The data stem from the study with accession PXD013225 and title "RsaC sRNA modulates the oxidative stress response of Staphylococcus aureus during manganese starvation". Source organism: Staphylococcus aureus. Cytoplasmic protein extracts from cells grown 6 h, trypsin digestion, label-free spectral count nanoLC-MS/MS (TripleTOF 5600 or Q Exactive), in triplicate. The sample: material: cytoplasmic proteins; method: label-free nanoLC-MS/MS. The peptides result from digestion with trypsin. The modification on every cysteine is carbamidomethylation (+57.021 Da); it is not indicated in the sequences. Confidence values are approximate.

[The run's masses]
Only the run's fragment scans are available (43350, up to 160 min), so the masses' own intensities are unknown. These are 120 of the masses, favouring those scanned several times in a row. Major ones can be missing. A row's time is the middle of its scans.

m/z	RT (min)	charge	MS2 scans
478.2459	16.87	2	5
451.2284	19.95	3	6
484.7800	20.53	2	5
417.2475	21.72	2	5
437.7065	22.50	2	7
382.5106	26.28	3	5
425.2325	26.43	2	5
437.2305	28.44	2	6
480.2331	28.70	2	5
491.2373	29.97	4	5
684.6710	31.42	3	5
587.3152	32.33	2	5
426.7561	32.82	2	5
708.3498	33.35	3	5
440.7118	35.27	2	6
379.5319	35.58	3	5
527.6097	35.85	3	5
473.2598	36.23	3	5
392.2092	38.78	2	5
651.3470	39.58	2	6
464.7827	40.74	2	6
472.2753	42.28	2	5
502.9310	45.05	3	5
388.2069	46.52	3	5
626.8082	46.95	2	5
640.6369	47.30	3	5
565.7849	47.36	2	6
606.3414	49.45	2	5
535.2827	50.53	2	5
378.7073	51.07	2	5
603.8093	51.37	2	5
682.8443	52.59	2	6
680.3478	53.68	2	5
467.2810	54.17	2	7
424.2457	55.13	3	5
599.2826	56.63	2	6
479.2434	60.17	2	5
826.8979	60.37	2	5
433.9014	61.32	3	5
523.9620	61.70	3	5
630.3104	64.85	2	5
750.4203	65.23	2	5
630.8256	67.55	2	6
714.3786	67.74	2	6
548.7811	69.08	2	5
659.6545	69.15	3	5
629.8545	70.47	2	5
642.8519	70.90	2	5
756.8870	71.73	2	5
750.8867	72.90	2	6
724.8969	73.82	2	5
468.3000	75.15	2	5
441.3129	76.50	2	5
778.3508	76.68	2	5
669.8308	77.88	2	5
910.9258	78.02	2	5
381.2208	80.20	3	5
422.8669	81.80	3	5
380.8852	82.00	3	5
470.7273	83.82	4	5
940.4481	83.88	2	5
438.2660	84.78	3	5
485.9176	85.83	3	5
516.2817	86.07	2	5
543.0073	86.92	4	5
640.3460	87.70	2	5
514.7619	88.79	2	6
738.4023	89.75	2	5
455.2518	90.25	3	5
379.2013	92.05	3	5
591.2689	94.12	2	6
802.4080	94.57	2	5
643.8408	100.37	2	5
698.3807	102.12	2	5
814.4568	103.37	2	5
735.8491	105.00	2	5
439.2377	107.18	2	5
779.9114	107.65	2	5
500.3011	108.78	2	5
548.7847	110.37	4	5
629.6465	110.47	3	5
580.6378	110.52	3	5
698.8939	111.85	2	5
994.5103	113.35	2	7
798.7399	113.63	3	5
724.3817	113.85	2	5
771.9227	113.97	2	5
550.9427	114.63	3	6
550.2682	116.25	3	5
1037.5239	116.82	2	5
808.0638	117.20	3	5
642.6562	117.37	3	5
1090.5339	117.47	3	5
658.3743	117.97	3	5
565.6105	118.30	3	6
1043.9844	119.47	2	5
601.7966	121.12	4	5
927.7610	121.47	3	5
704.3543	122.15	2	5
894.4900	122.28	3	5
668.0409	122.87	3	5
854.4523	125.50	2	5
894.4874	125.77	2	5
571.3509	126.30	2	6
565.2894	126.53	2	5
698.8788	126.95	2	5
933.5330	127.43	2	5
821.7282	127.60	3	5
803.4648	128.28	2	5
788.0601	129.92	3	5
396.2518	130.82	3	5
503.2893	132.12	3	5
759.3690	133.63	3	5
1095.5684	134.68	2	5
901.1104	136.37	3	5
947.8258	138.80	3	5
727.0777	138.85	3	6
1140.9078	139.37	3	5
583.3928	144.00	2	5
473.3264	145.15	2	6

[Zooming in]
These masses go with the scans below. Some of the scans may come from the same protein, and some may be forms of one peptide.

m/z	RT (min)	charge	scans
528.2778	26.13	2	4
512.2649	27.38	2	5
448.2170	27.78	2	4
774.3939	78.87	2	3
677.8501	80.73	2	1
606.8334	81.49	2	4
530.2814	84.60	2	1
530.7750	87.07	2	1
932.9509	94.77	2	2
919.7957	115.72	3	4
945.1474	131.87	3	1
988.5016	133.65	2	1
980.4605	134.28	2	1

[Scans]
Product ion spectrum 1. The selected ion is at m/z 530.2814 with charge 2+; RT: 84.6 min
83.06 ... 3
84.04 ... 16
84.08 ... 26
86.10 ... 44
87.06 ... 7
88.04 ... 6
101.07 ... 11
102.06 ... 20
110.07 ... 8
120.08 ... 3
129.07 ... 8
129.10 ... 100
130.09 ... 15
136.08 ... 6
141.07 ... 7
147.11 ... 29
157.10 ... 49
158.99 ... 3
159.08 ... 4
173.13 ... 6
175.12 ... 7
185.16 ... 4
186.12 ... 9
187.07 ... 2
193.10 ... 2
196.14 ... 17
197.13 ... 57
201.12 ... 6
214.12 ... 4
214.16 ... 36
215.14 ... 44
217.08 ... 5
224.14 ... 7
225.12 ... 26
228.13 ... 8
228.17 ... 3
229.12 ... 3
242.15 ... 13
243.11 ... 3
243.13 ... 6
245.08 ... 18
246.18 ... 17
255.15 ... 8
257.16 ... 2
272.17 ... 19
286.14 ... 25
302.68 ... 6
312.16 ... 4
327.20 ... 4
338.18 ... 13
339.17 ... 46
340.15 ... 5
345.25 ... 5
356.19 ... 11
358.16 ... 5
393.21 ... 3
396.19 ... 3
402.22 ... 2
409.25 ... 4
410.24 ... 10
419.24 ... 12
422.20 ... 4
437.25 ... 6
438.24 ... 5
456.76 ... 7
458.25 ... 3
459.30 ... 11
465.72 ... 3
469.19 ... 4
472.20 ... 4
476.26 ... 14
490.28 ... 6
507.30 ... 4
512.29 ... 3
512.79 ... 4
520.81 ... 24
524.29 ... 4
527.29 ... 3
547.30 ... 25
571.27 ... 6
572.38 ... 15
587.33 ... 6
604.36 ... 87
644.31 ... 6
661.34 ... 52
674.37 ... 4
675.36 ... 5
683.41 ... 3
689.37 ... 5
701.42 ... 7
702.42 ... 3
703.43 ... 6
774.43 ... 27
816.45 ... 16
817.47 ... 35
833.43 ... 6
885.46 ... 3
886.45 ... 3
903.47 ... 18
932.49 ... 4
Ranking:
  GVEINGAFPR - almost certain
Interpreted peaks:
84.04,immonium E-H2O
86.10,immonium L/I
87.06,immonium N
102.06,immonium E
120.08,immonium F
129.10,a2
157.10,b2
175.12,y1
243.11,int NGA
255.15,y2-NH3
272.17,y2
286.14,b3
356.19,int INGA
402.22,y3-NH3
419.24,y3
490.28,y4
547.30,y5
644.31,y6-NH3
661.34,y6
774.43,y7
885.46,b9
886.45,y8-NH3
903.47,y8
Probable co-eluting peptide: ELDELNVVK (2+), giving y1 147.11, b2 243.13, y2 246.18, y3 345.25, b3 358.16, y4 459.30, y5 572.38, y7 816.45

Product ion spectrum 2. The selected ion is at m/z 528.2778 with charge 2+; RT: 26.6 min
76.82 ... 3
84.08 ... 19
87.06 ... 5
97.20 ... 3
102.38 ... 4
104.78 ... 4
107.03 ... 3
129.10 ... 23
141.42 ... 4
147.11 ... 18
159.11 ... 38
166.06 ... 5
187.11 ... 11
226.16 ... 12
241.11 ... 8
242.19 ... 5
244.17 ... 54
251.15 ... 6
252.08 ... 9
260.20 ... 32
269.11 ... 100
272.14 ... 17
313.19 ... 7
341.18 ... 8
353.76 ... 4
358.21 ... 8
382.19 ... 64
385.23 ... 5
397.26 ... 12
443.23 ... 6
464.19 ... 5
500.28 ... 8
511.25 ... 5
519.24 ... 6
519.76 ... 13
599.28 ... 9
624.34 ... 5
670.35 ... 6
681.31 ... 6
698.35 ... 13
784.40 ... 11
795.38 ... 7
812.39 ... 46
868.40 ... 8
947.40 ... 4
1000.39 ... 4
Ranking:
  RDPETVNPK - almost certain
Interpreted peaks:
84.08,immonium K-NH3
87.06,immonium N
129.10,y1-H2O
147.11,y1
226.16,y2-H2O
244.17,y2
272.14,b2
341.18,y3-NH3
358.21,y3
519.76,precursor-NH3²⁺
599.28,b5
670.35,y6-NH3
698.35,b6
784.40,a7
812.39,b7

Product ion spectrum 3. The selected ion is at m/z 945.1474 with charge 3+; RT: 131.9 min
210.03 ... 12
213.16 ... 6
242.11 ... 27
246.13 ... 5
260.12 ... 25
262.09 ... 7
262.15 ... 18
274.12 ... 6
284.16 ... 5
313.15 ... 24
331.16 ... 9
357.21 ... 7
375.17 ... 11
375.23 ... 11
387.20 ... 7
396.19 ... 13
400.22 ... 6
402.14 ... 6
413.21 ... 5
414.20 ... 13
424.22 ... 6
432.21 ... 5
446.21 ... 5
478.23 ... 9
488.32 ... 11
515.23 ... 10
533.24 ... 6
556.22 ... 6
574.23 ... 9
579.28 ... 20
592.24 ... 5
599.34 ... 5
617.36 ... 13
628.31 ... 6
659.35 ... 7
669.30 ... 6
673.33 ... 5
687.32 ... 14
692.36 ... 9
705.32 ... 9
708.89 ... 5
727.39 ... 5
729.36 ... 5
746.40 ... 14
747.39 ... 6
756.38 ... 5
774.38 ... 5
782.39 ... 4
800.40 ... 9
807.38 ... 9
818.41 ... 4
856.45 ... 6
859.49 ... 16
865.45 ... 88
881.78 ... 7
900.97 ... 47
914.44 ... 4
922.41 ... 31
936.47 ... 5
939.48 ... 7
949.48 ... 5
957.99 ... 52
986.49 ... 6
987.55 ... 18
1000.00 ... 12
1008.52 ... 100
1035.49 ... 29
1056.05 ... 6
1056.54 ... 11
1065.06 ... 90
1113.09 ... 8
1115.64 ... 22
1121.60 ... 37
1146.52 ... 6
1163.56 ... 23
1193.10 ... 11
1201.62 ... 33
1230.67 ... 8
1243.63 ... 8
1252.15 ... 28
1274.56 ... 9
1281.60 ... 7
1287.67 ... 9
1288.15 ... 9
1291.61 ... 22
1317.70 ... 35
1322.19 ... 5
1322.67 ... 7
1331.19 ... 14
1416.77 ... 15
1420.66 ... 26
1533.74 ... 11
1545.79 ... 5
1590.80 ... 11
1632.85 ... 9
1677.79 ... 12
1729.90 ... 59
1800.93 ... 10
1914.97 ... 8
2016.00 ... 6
Ranking:
  TASATCLLTNAPSEVSDKQLEELSLR - almost certain
Interpreted peaks:
242.11,b3-H2O
246.13,int CL-CO
260.12,b3
262.09,int TC
274.12,int CL
313.15,b4-H2O
331.16,b4
375.17,int TCL
375.23,y3
400.22,int LTNA
414.20,b5-H2O
432.21,b5
446.21,int ATCL
488.32,y4
574.23,b6-H2O
592.24,b6
617.36,y5
659.35,y11²⁺
687.32,b7-H2O
705.32,b7
708.89,y12²⁺
746.40,y6
800.40,b8-H2O
818.41,b8
856.45,y15-H2O²⁺
859.49,y7
865.45,y15²⁺
900.97,y16²⁺
939.48,precursor-NH3³⁺
949.48,y17-NH3²⁺
957.99,y17²⁺
987.55,y8
1000.00,y18-NH3²⁺
1008.52,y18²⁺
1056.05,y19-H2O²⁺
1056.54,y19-NH3²⁺
1065.06,y19²⁺
1113.09,y20-NH3²⁺
1115.64,y9
1121.60,y20²⁺
1193.10,y21-NH3²⁺
1201.62,y21²⁺
1230.67,y10
1243.63,y22-NH3²⁺
1252.15,y22²⁺
1287.67,y23²⁺
1317.70,y11
1322.67,y24-NH3²⁺
1331.19,y24²⁺
1416.77,y12
1632.85,y14
1729.90,y15
1800.93,y16
1914.97,y17

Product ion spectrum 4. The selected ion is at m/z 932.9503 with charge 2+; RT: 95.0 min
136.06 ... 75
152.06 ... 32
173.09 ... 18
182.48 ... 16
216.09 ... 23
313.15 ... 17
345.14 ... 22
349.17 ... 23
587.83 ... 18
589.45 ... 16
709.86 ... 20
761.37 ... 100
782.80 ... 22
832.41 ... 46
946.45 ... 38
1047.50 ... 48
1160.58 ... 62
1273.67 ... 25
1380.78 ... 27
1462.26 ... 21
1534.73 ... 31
Compared with scan 3, this peptide measures about 968.53 Da lighter. Moved by the same mass: that scan's y11 to 349.17 (y3 here), y15 to 761.37 (y7 here), y16 to 832.41 (y8 here), y17 to 946.45 (y9 here).
Ranking:
  TASATCLLTNAPSEVSDK - almost certain
Interpreted peaks:
173.09,b2
313.15,b4-H2O
349.17,y3
761.37,y7
832.41,y8
946.45,y9
1047.50,y10
1160.58,y11
1273.67,y12
1534.73,y14

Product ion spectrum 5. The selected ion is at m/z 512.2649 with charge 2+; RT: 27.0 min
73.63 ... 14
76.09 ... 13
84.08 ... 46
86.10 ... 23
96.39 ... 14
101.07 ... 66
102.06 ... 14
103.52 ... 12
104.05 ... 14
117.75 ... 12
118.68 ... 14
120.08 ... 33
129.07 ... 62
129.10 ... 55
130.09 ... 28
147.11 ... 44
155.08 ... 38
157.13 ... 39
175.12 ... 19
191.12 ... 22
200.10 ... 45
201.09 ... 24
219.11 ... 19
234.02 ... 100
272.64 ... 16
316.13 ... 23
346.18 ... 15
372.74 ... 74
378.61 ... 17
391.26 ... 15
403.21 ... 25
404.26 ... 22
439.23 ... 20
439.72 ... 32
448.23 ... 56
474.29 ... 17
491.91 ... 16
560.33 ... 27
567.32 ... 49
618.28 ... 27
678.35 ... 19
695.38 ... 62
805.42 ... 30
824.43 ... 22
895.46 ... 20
Ranking:
  GAAEQYTRK - almost certain
Interpreted peaks:
84.08,immonium K-NH3
101.07,a2
102.06,immonium E
129.07,b2
129.10,y1-H2O
130.09,y1-NH3
147.11,y1
200.10,b3
404.26,y3
439.23,y7-H2O²⁺
439.72,y7-NH3²⁺
448.23,y7²⁺
567.32,y4
678.35,y5-NH3
695.38,y5
824.43,y6
895.46,y7

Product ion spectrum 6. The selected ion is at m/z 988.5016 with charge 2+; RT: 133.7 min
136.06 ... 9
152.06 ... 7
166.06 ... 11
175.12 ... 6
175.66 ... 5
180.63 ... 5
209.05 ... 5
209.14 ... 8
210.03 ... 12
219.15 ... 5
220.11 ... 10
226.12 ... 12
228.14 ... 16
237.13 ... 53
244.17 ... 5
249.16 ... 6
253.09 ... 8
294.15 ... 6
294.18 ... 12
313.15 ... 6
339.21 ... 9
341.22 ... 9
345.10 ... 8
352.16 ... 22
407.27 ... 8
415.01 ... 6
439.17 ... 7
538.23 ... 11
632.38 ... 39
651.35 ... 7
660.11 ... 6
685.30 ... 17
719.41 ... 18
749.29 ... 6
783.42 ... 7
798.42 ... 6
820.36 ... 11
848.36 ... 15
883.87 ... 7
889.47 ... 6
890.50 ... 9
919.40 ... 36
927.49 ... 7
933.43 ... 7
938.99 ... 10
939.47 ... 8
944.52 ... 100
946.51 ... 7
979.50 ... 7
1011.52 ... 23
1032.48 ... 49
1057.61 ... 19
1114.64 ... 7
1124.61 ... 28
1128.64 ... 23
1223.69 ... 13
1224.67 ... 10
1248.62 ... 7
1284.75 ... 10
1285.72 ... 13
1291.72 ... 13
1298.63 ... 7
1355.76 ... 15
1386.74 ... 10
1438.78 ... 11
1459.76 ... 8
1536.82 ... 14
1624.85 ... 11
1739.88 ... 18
Ranking:
  VHDGEFYALPQSPQLFK - almost certain
Interpreted peaks:
209.14,a2
226.12,int PQ
237.13,b2
253.09,int HD
294.18,y2
313.15,int PQS
339.21,int LPQ
352.16,b3
407.27,y3
538.23,b5
632.38,y5
651.35,int PQSPQL
685.30,b6
719.41,y6
848.36,b7
919.40,b8
927.49,y8-NH3
944.52,y8
979.50,precursor-H2O²⁺
1032.48,b9
1057.61,y9
1128.64,y10
1291.72,y11
1438.78,y12
1624.85,y14
1739.88,y15

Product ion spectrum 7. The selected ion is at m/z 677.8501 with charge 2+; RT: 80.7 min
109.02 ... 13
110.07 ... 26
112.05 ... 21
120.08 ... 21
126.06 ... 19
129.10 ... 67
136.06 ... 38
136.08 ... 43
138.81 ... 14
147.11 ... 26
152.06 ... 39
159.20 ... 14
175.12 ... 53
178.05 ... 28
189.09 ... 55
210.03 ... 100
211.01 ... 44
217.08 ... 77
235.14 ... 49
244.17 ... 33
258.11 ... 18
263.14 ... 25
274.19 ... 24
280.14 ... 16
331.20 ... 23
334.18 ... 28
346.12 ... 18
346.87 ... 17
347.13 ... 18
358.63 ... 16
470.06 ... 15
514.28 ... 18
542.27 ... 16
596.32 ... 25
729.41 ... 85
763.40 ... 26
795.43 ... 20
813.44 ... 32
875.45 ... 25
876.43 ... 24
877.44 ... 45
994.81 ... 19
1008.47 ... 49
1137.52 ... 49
Ranking:
  YVAAHHPFTSPK - almost certain
Interpreted peaks:
110.07,immonium H
120.08,immonium F
129.10,y1-H2O
136.08,immonium Y
147.11,y1
235.14,a2
244.17,y2
263.14,b2
280.14,int AAH
331.20,y3
334.18,b3
514.28,a5
542.27,b5
596.32,y11²⁺
795.43,y7-H2O
813.44,y7

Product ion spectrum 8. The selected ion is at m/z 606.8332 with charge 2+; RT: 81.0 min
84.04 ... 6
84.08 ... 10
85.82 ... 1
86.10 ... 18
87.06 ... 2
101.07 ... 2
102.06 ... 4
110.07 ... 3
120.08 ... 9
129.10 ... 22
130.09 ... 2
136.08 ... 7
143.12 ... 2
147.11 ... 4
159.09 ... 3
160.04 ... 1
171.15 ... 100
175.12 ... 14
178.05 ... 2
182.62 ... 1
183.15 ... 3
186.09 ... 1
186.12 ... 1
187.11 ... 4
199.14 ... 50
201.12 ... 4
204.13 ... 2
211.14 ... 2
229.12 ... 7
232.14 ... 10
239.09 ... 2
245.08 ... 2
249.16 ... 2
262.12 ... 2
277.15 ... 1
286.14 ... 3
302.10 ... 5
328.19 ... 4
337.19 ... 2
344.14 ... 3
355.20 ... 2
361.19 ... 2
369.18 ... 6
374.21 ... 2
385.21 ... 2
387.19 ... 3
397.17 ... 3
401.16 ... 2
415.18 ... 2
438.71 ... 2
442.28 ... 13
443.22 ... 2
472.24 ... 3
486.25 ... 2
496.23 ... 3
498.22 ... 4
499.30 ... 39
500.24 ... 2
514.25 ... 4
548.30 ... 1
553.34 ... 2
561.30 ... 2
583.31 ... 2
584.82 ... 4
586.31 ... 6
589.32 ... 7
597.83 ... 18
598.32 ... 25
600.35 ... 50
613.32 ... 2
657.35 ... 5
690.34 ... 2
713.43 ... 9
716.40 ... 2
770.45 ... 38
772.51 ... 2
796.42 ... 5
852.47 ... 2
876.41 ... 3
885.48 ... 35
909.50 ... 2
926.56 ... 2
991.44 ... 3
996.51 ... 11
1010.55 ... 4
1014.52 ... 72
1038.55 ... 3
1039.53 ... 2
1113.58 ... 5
Ranking:
  VVEDGLTGPIGR - almost certain
Interpreted peaks:
84.04,immonium E-H2O
86.10,immonium L/I
102.06,immonium E
171.15,a2
175.12,y1
183.15,int PI-CO
199.14,b2
201.12,int VE-CO
211.14,int PI
229.12,int VE
232.14,y2
245.08,int ED
286.14,int DGL
302.10,int EDG
328.19,b3
344.14,int VED
387.19,int DGLT
415.18,int EDGL
442.28,y4
443.22,b4
472.24,a5
499.30,y5
500.24,b5
548.30,y11-H2O²⁺
597.83,precursor-H2O²⁺
598.32,precursor-NH3²⁺
600.35,y6
613.32,b6
713.43,y7
770.45,y8
885.48,y9
996.51,y10-H2O
1010.55,a11
1014.52,y10
1038.55,b11
1113.58,y11

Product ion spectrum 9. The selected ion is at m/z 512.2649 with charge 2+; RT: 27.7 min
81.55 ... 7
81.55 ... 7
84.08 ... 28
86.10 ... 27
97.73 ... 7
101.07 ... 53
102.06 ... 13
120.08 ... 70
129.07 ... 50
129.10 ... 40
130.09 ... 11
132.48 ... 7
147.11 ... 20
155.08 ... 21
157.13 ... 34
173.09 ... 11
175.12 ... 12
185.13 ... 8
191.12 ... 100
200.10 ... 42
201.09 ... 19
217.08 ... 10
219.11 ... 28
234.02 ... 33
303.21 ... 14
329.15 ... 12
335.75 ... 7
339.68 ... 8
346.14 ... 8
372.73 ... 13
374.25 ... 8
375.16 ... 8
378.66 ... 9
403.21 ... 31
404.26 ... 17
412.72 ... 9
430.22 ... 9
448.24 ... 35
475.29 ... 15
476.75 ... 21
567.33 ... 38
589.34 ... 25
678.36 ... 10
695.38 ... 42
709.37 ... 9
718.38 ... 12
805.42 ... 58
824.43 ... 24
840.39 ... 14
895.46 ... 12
The same precursor as scan 5. The peaks in common include scan 5's b3, y1, y3, y4, y5, y6, y7 and y7²⁺.
Ranking:
  GAAEQYTRK - almost certain
Interpreted peaks:
84.08,immonium K-NH3
101.07,a2
102.06,immonium E
129.07,b2
129.10,y1-H2O
130.09,y1-NH3
147.11,y1
200.10,b3
303.21,y2
329.15,b4
339.68,y5-NH3²⁺
404.26,y3
412.72,y6²⁺
448.24,y7²⁺
567.33,y4
678.36,y5-NH3
695.38,y5
824.43,y6
895.46,y7
Probable co-eluting peptide: AFSENTKAR (2+), giving y1 175.12, b2 219.11, y3 374.25, y5 589.34, y6 718.38, y7 805.42

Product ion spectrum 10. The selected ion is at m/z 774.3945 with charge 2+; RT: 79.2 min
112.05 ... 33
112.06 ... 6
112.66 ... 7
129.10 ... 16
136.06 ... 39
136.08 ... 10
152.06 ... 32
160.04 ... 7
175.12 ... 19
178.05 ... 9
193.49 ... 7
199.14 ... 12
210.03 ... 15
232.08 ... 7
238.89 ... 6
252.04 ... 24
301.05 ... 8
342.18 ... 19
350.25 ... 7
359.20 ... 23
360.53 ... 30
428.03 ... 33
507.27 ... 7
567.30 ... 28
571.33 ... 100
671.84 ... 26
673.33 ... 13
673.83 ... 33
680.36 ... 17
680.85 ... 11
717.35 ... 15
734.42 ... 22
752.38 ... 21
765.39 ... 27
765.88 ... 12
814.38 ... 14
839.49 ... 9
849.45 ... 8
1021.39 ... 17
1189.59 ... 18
Ranking:
  STPEGARDYLVPSR - highly likely
Interpreted peaks:
136.08,immonium Y
175.12,y1
342.18,y3-NH3
359.20,y3
567.30,y10²⁺
671.84,y12-NH3²⁺
680.36,y12²⁺
734.42,y6
765.39,precursor-H2O²⁺
765.88,precursor-NH3²⁺
814.38,b8
849.45,y7
1189.59,b11

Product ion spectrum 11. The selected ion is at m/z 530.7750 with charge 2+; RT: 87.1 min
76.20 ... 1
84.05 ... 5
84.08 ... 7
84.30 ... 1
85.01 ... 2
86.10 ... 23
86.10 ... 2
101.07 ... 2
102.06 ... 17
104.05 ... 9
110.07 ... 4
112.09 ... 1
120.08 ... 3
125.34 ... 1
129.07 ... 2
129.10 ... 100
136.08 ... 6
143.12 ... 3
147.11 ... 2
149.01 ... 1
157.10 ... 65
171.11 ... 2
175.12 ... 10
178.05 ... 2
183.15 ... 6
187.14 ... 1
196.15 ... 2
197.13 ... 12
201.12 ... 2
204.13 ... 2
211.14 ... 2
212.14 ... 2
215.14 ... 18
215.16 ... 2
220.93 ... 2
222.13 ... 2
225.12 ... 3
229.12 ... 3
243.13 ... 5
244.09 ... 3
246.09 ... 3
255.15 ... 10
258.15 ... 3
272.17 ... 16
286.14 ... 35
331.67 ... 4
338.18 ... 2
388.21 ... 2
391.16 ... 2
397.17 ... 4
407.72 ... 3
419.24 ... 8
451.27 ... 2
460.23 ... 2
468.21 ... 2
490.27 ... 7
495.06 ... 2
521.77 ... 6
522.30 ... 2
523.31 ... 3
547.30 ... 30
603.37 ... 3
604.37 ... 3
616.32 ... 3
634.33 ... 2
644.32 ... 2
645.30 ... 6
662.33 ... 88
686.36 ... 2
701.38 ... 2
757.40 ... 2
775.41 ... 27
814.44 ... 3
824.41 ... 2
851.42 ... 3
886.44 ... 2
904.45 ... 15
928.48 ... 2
Relative to scan 1, the neutral mass is about 0.99 Da heavier. The peaks in common include scan 1's b2, b3, y1, y2, y3, y4 and y5. Moved by the same mass: scan 1's y6 to 662.33, y7 to 775.41, y8 to 904.45.
Ranking:
  GVEIN(+0.98)GAFPR - almost certain
Interpreted peaks:
84.05,immonium E-H2O
86.10,immonium L/I
101.07,int GA-CO
102.06,immonium E
112.09,immonium R-NH3
120.08,immonium F
129.07,int GA
129.10,a2
157.10,b2
175.12,y1
201.12,int VE-CO
215.14,int EI-CO
225.12,int EI-H2O
229.12,int VE
243.13,int EI
244.09,int N(+0.98)GA
255.15,y2-NH3
258.15,a3
272.17,y2
286.14,b3
331.67,y6²⁺
388.21,y7²⁺
391.16,int N(+0.98)GAF
419.24,y3
490.27,y4
521.77,precursor-H2O²⁺
547.30,y5
645.30,y6-NH3
662.33,y6
775.41,y7
904.45,y8

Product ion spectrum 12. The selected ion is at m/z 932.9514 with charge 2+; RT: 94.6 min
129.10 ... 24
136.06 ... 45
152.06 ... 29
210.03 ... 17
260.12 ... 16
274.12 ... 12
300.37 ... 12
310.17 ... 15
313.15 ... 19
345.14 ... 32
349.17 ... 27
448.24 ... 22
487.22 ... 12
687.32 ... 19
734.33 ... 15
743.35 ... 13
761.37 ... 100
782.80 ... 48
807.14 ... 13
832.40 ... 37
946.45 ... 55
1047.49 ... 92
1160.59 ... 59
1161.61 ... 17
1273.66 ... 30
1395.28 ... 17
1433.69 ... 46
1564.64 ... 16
Same precursor as scan 4 and at about the same time. The peaks in common include that scan's y3, y7, y8, y9, y10, y11 and y12.
Ranking:
  TASATCLLTNAPSEVSDK - almost certain
Interpreted peaks:
129.10,y1-H2O
260.12,b3
274.12,int CL
313.15,b4-H2O
349.17,y3
448.24,y4
687.32,b7-H2O
743.35,y7-H2O
761.37,y7
832.40,y8
946.45,y9
1047.49,y10
1160.59,y11
1273.66,y12
1433.69,y13

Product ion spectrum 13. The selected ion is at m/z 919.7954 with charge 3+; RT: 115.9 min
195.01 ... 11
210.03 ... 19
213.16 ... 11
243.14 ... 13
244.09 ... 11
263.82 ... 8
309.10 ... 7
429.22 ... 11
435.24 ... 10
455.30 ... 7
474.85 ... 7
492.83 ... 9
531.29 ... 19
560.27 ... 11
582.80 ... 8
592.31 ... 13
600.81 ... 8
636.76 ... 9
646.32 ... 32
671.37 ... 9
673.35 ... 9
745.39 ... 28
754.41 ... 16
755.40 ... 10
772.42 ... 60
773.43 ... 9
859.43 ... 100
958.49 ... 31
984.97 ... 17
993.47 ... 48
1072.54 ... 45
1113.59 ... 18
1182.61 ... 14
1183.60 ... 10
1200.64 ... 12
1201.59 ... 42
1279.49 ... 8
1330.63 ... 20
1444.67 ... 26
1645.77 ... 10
Ranking:
  VINKSETPPFSINEENVNVDENIR - almost certain
Interpreted peaks:
213.16,b2
243.14,int NK
244.09,int NE
429.22,int PPFS
435.24,b8²⁺
455.30,b4
531.29,y4
592.31,b11-NH3²⁺
600.81,b11²⁺
646.32,y5
671.37,b6
745.39,y6
754.41,b7-H2O
755.40,b7-NH3
772.42,b7
859.43,y7
958.49,y8
984.97,y17-NH3²⁺
993.47,y17²⁺
1072.54,y9
1113.59,b10
1182.61,b11-H2O
1183.60,b11-NH3
1200.64,b11
1201.59,y10
1330.63,y11
1444.67,y12

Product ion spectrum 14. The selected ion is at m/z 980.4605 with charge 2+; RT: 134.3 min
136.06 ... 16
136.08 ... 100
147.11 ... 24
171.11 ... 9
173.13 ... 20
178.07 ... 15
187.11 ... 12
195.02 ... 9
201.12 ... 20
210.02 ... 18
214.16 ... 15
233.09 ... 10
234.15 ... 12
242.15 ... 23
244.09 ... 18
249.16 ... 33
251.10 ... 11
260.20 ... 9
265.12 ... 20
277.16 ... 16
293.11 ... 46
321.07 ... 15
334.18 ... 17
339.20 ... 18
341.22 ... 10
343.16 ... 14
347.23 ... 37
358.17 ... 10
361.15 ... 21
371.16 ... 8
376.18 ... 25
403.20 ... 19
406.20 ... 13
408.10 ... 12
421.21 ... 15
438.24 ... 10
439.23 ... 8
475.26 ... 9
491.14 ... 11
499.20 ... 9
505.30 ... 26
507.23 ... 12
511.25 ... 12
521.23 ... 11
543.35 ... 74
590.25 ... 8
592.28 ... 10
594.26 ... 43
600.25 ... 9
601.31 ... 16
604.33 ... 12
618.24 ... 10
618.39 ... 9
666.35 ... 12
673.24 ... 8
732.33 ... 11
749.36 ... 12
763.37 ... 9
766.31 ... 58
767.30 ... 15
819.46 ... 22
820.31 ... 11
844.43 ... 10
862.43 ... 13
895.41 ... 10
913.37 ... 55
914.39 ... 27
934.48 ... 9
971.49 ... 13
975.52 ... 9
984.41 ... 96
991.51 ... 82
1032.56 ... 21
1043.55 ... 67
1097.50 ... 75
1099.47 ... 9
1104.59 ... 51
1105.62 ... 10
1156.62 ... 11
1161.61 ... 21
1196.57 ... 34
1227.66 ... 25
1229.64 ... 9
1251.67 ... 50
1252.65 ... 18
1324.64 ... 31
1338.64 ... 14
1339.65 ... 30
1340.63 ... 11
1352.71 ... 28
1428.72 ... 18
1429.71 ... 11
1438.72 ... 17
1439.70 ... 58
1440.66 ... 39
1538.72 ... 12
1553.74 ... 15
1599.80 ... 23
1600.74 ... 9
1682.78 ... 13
Ranking:
  SLCCSTFLGDFEPVSIK - almost certain
Interpreted peaks:
147.11,y1
173.13,a2
201.12,b2
260.20,y2
347.23,y3
361.15,b3
408.10,int CCS
543.35,y5
819.46,y7
934.48,y8
991.51,y9
1104.59,y10
1251.67,y11
1352.71,y12
Probable co-eluting peptide: LGYSVDQVIAFGDSMNDK (2+), giving b2 171.11, b3 334.18, y3 376.18, b4 421.21, y4 507.23, y5 594.26, b7 763.37, y7 766.31, b8 862.43, y8 913.37, b9 975.52, y9 984.41, y10 1097.50, y14 1538.72

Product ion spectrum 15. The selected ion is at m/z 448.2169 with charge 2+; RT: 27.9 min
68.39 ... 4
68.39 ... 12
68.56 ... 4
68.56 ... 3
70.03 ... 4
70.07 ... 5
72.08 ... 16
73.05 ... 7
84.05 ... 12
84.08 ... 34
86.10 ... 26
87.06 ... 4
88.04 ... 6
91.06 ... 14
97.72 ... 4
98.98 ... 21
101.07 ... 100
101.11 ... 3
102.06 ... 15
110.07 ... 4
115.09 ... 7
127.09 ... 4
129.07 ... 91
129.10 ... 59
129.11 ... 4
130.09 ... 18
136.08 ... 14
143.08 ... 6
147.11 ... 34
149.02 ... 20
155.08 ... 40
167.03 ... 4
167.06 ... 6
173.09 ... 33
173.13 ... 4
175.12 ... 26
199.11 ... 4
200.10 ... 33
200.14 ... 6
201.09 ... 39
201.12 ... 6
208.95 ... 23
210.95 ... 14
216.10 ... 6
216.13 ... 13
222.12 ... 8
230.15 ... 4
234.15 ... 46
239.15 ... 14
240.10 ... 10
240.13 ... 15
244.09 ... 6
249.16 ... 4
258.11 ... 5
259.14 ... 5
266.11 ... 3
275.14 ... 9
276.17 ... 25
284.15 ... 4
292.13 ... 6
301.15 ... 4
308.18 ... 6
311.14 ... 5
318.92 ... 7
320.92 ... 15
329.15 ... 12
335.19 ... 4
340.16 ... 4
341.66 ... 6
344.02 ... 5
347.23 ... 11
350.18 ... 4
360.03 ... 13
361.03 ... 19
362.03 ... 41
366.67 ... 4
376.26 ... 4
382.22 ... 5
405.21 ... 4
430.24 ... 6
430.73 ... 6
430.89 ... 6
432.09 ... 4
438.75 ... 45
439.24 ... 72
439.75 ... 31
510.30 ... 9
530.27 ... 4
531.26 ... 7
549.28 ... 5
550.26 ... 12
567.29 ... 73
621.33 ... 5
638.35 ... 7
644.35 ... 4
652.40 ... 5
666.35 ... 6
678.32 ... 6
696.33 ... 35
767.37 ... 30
Relative to scan 5, this peptide measures about 128.10 Da lighter. Shared peaks include scan 5's b2 and b3. Moved by the same mass: that scan's y3 to 276.17 (y2 here), y5 to 567.29 (y4 here), y6 to 696.33 (y5 here), y7 to 767.37 (y6 here).
Ranking:
  GAAEQYTR - almost certain
Interpreted peaks:
84.05,immonium E-H2O
101.07,a2
102.06,immonium E
129.07,b2
129.11,immonium R
136.08,immonium Y
175.12,y1
200.10,b3
259.14,y2-NH3
275.14,y4-H2O²⁺
276.17,y2
284.15,y4²⁺
301.15,a4
311.14,b4-H2O
329.15,b4
340.16,y5-NH3²⁺
549.28,y4-H2O
550.26,y4-NH3
567.29,y4
678.32,y5-H2O
696.33,y5
767.37,y6

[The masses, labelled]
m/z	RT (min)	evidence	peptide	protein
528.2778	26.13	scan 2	RDPETVNPK	aspS
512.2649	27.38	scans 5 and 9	GAAEQYTRK	aspS
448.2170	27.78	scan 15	GAAEQYTR	aspS
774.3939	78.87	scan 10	STPEGARDYLVPSR	aspS
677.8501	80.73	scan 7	YVAAHHPFTSPK	aspS
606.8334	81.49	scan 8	VVEDGLTGPIGR	aspS
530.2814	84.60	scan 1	GVEINGAFPR	aspS
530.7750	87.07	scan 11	GVEIN(+0.98)GAFPR	aspS
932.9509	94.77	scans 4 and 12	TASATCLLTNAPSEVSDK	a variant or close relative of aspS
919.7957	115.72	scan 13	VINKSETPPFSINEENVNVDENIR	aspS
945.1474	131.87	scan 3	TASATCLLTNAPSEVSDKQLEELSLR	a variant or close relative of aspS
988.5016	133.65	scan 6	VHDGEFYALPQSPQLFK	aspS
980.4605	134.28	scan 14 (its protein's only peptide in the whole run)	SLCCSTFLGDFEPVSIK	Stage 0 sporulation family protein (A0A6G4Q4I4) (rests on one peptide)

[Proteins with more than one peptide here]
- Scans 1, 2, 3, 4, 5, 6, 7, 8, 9, 10, 11, 12, 13 and 15: 11 peptides of Aspartate--tRNA ligase (aspS, P67014) or of its close relatives.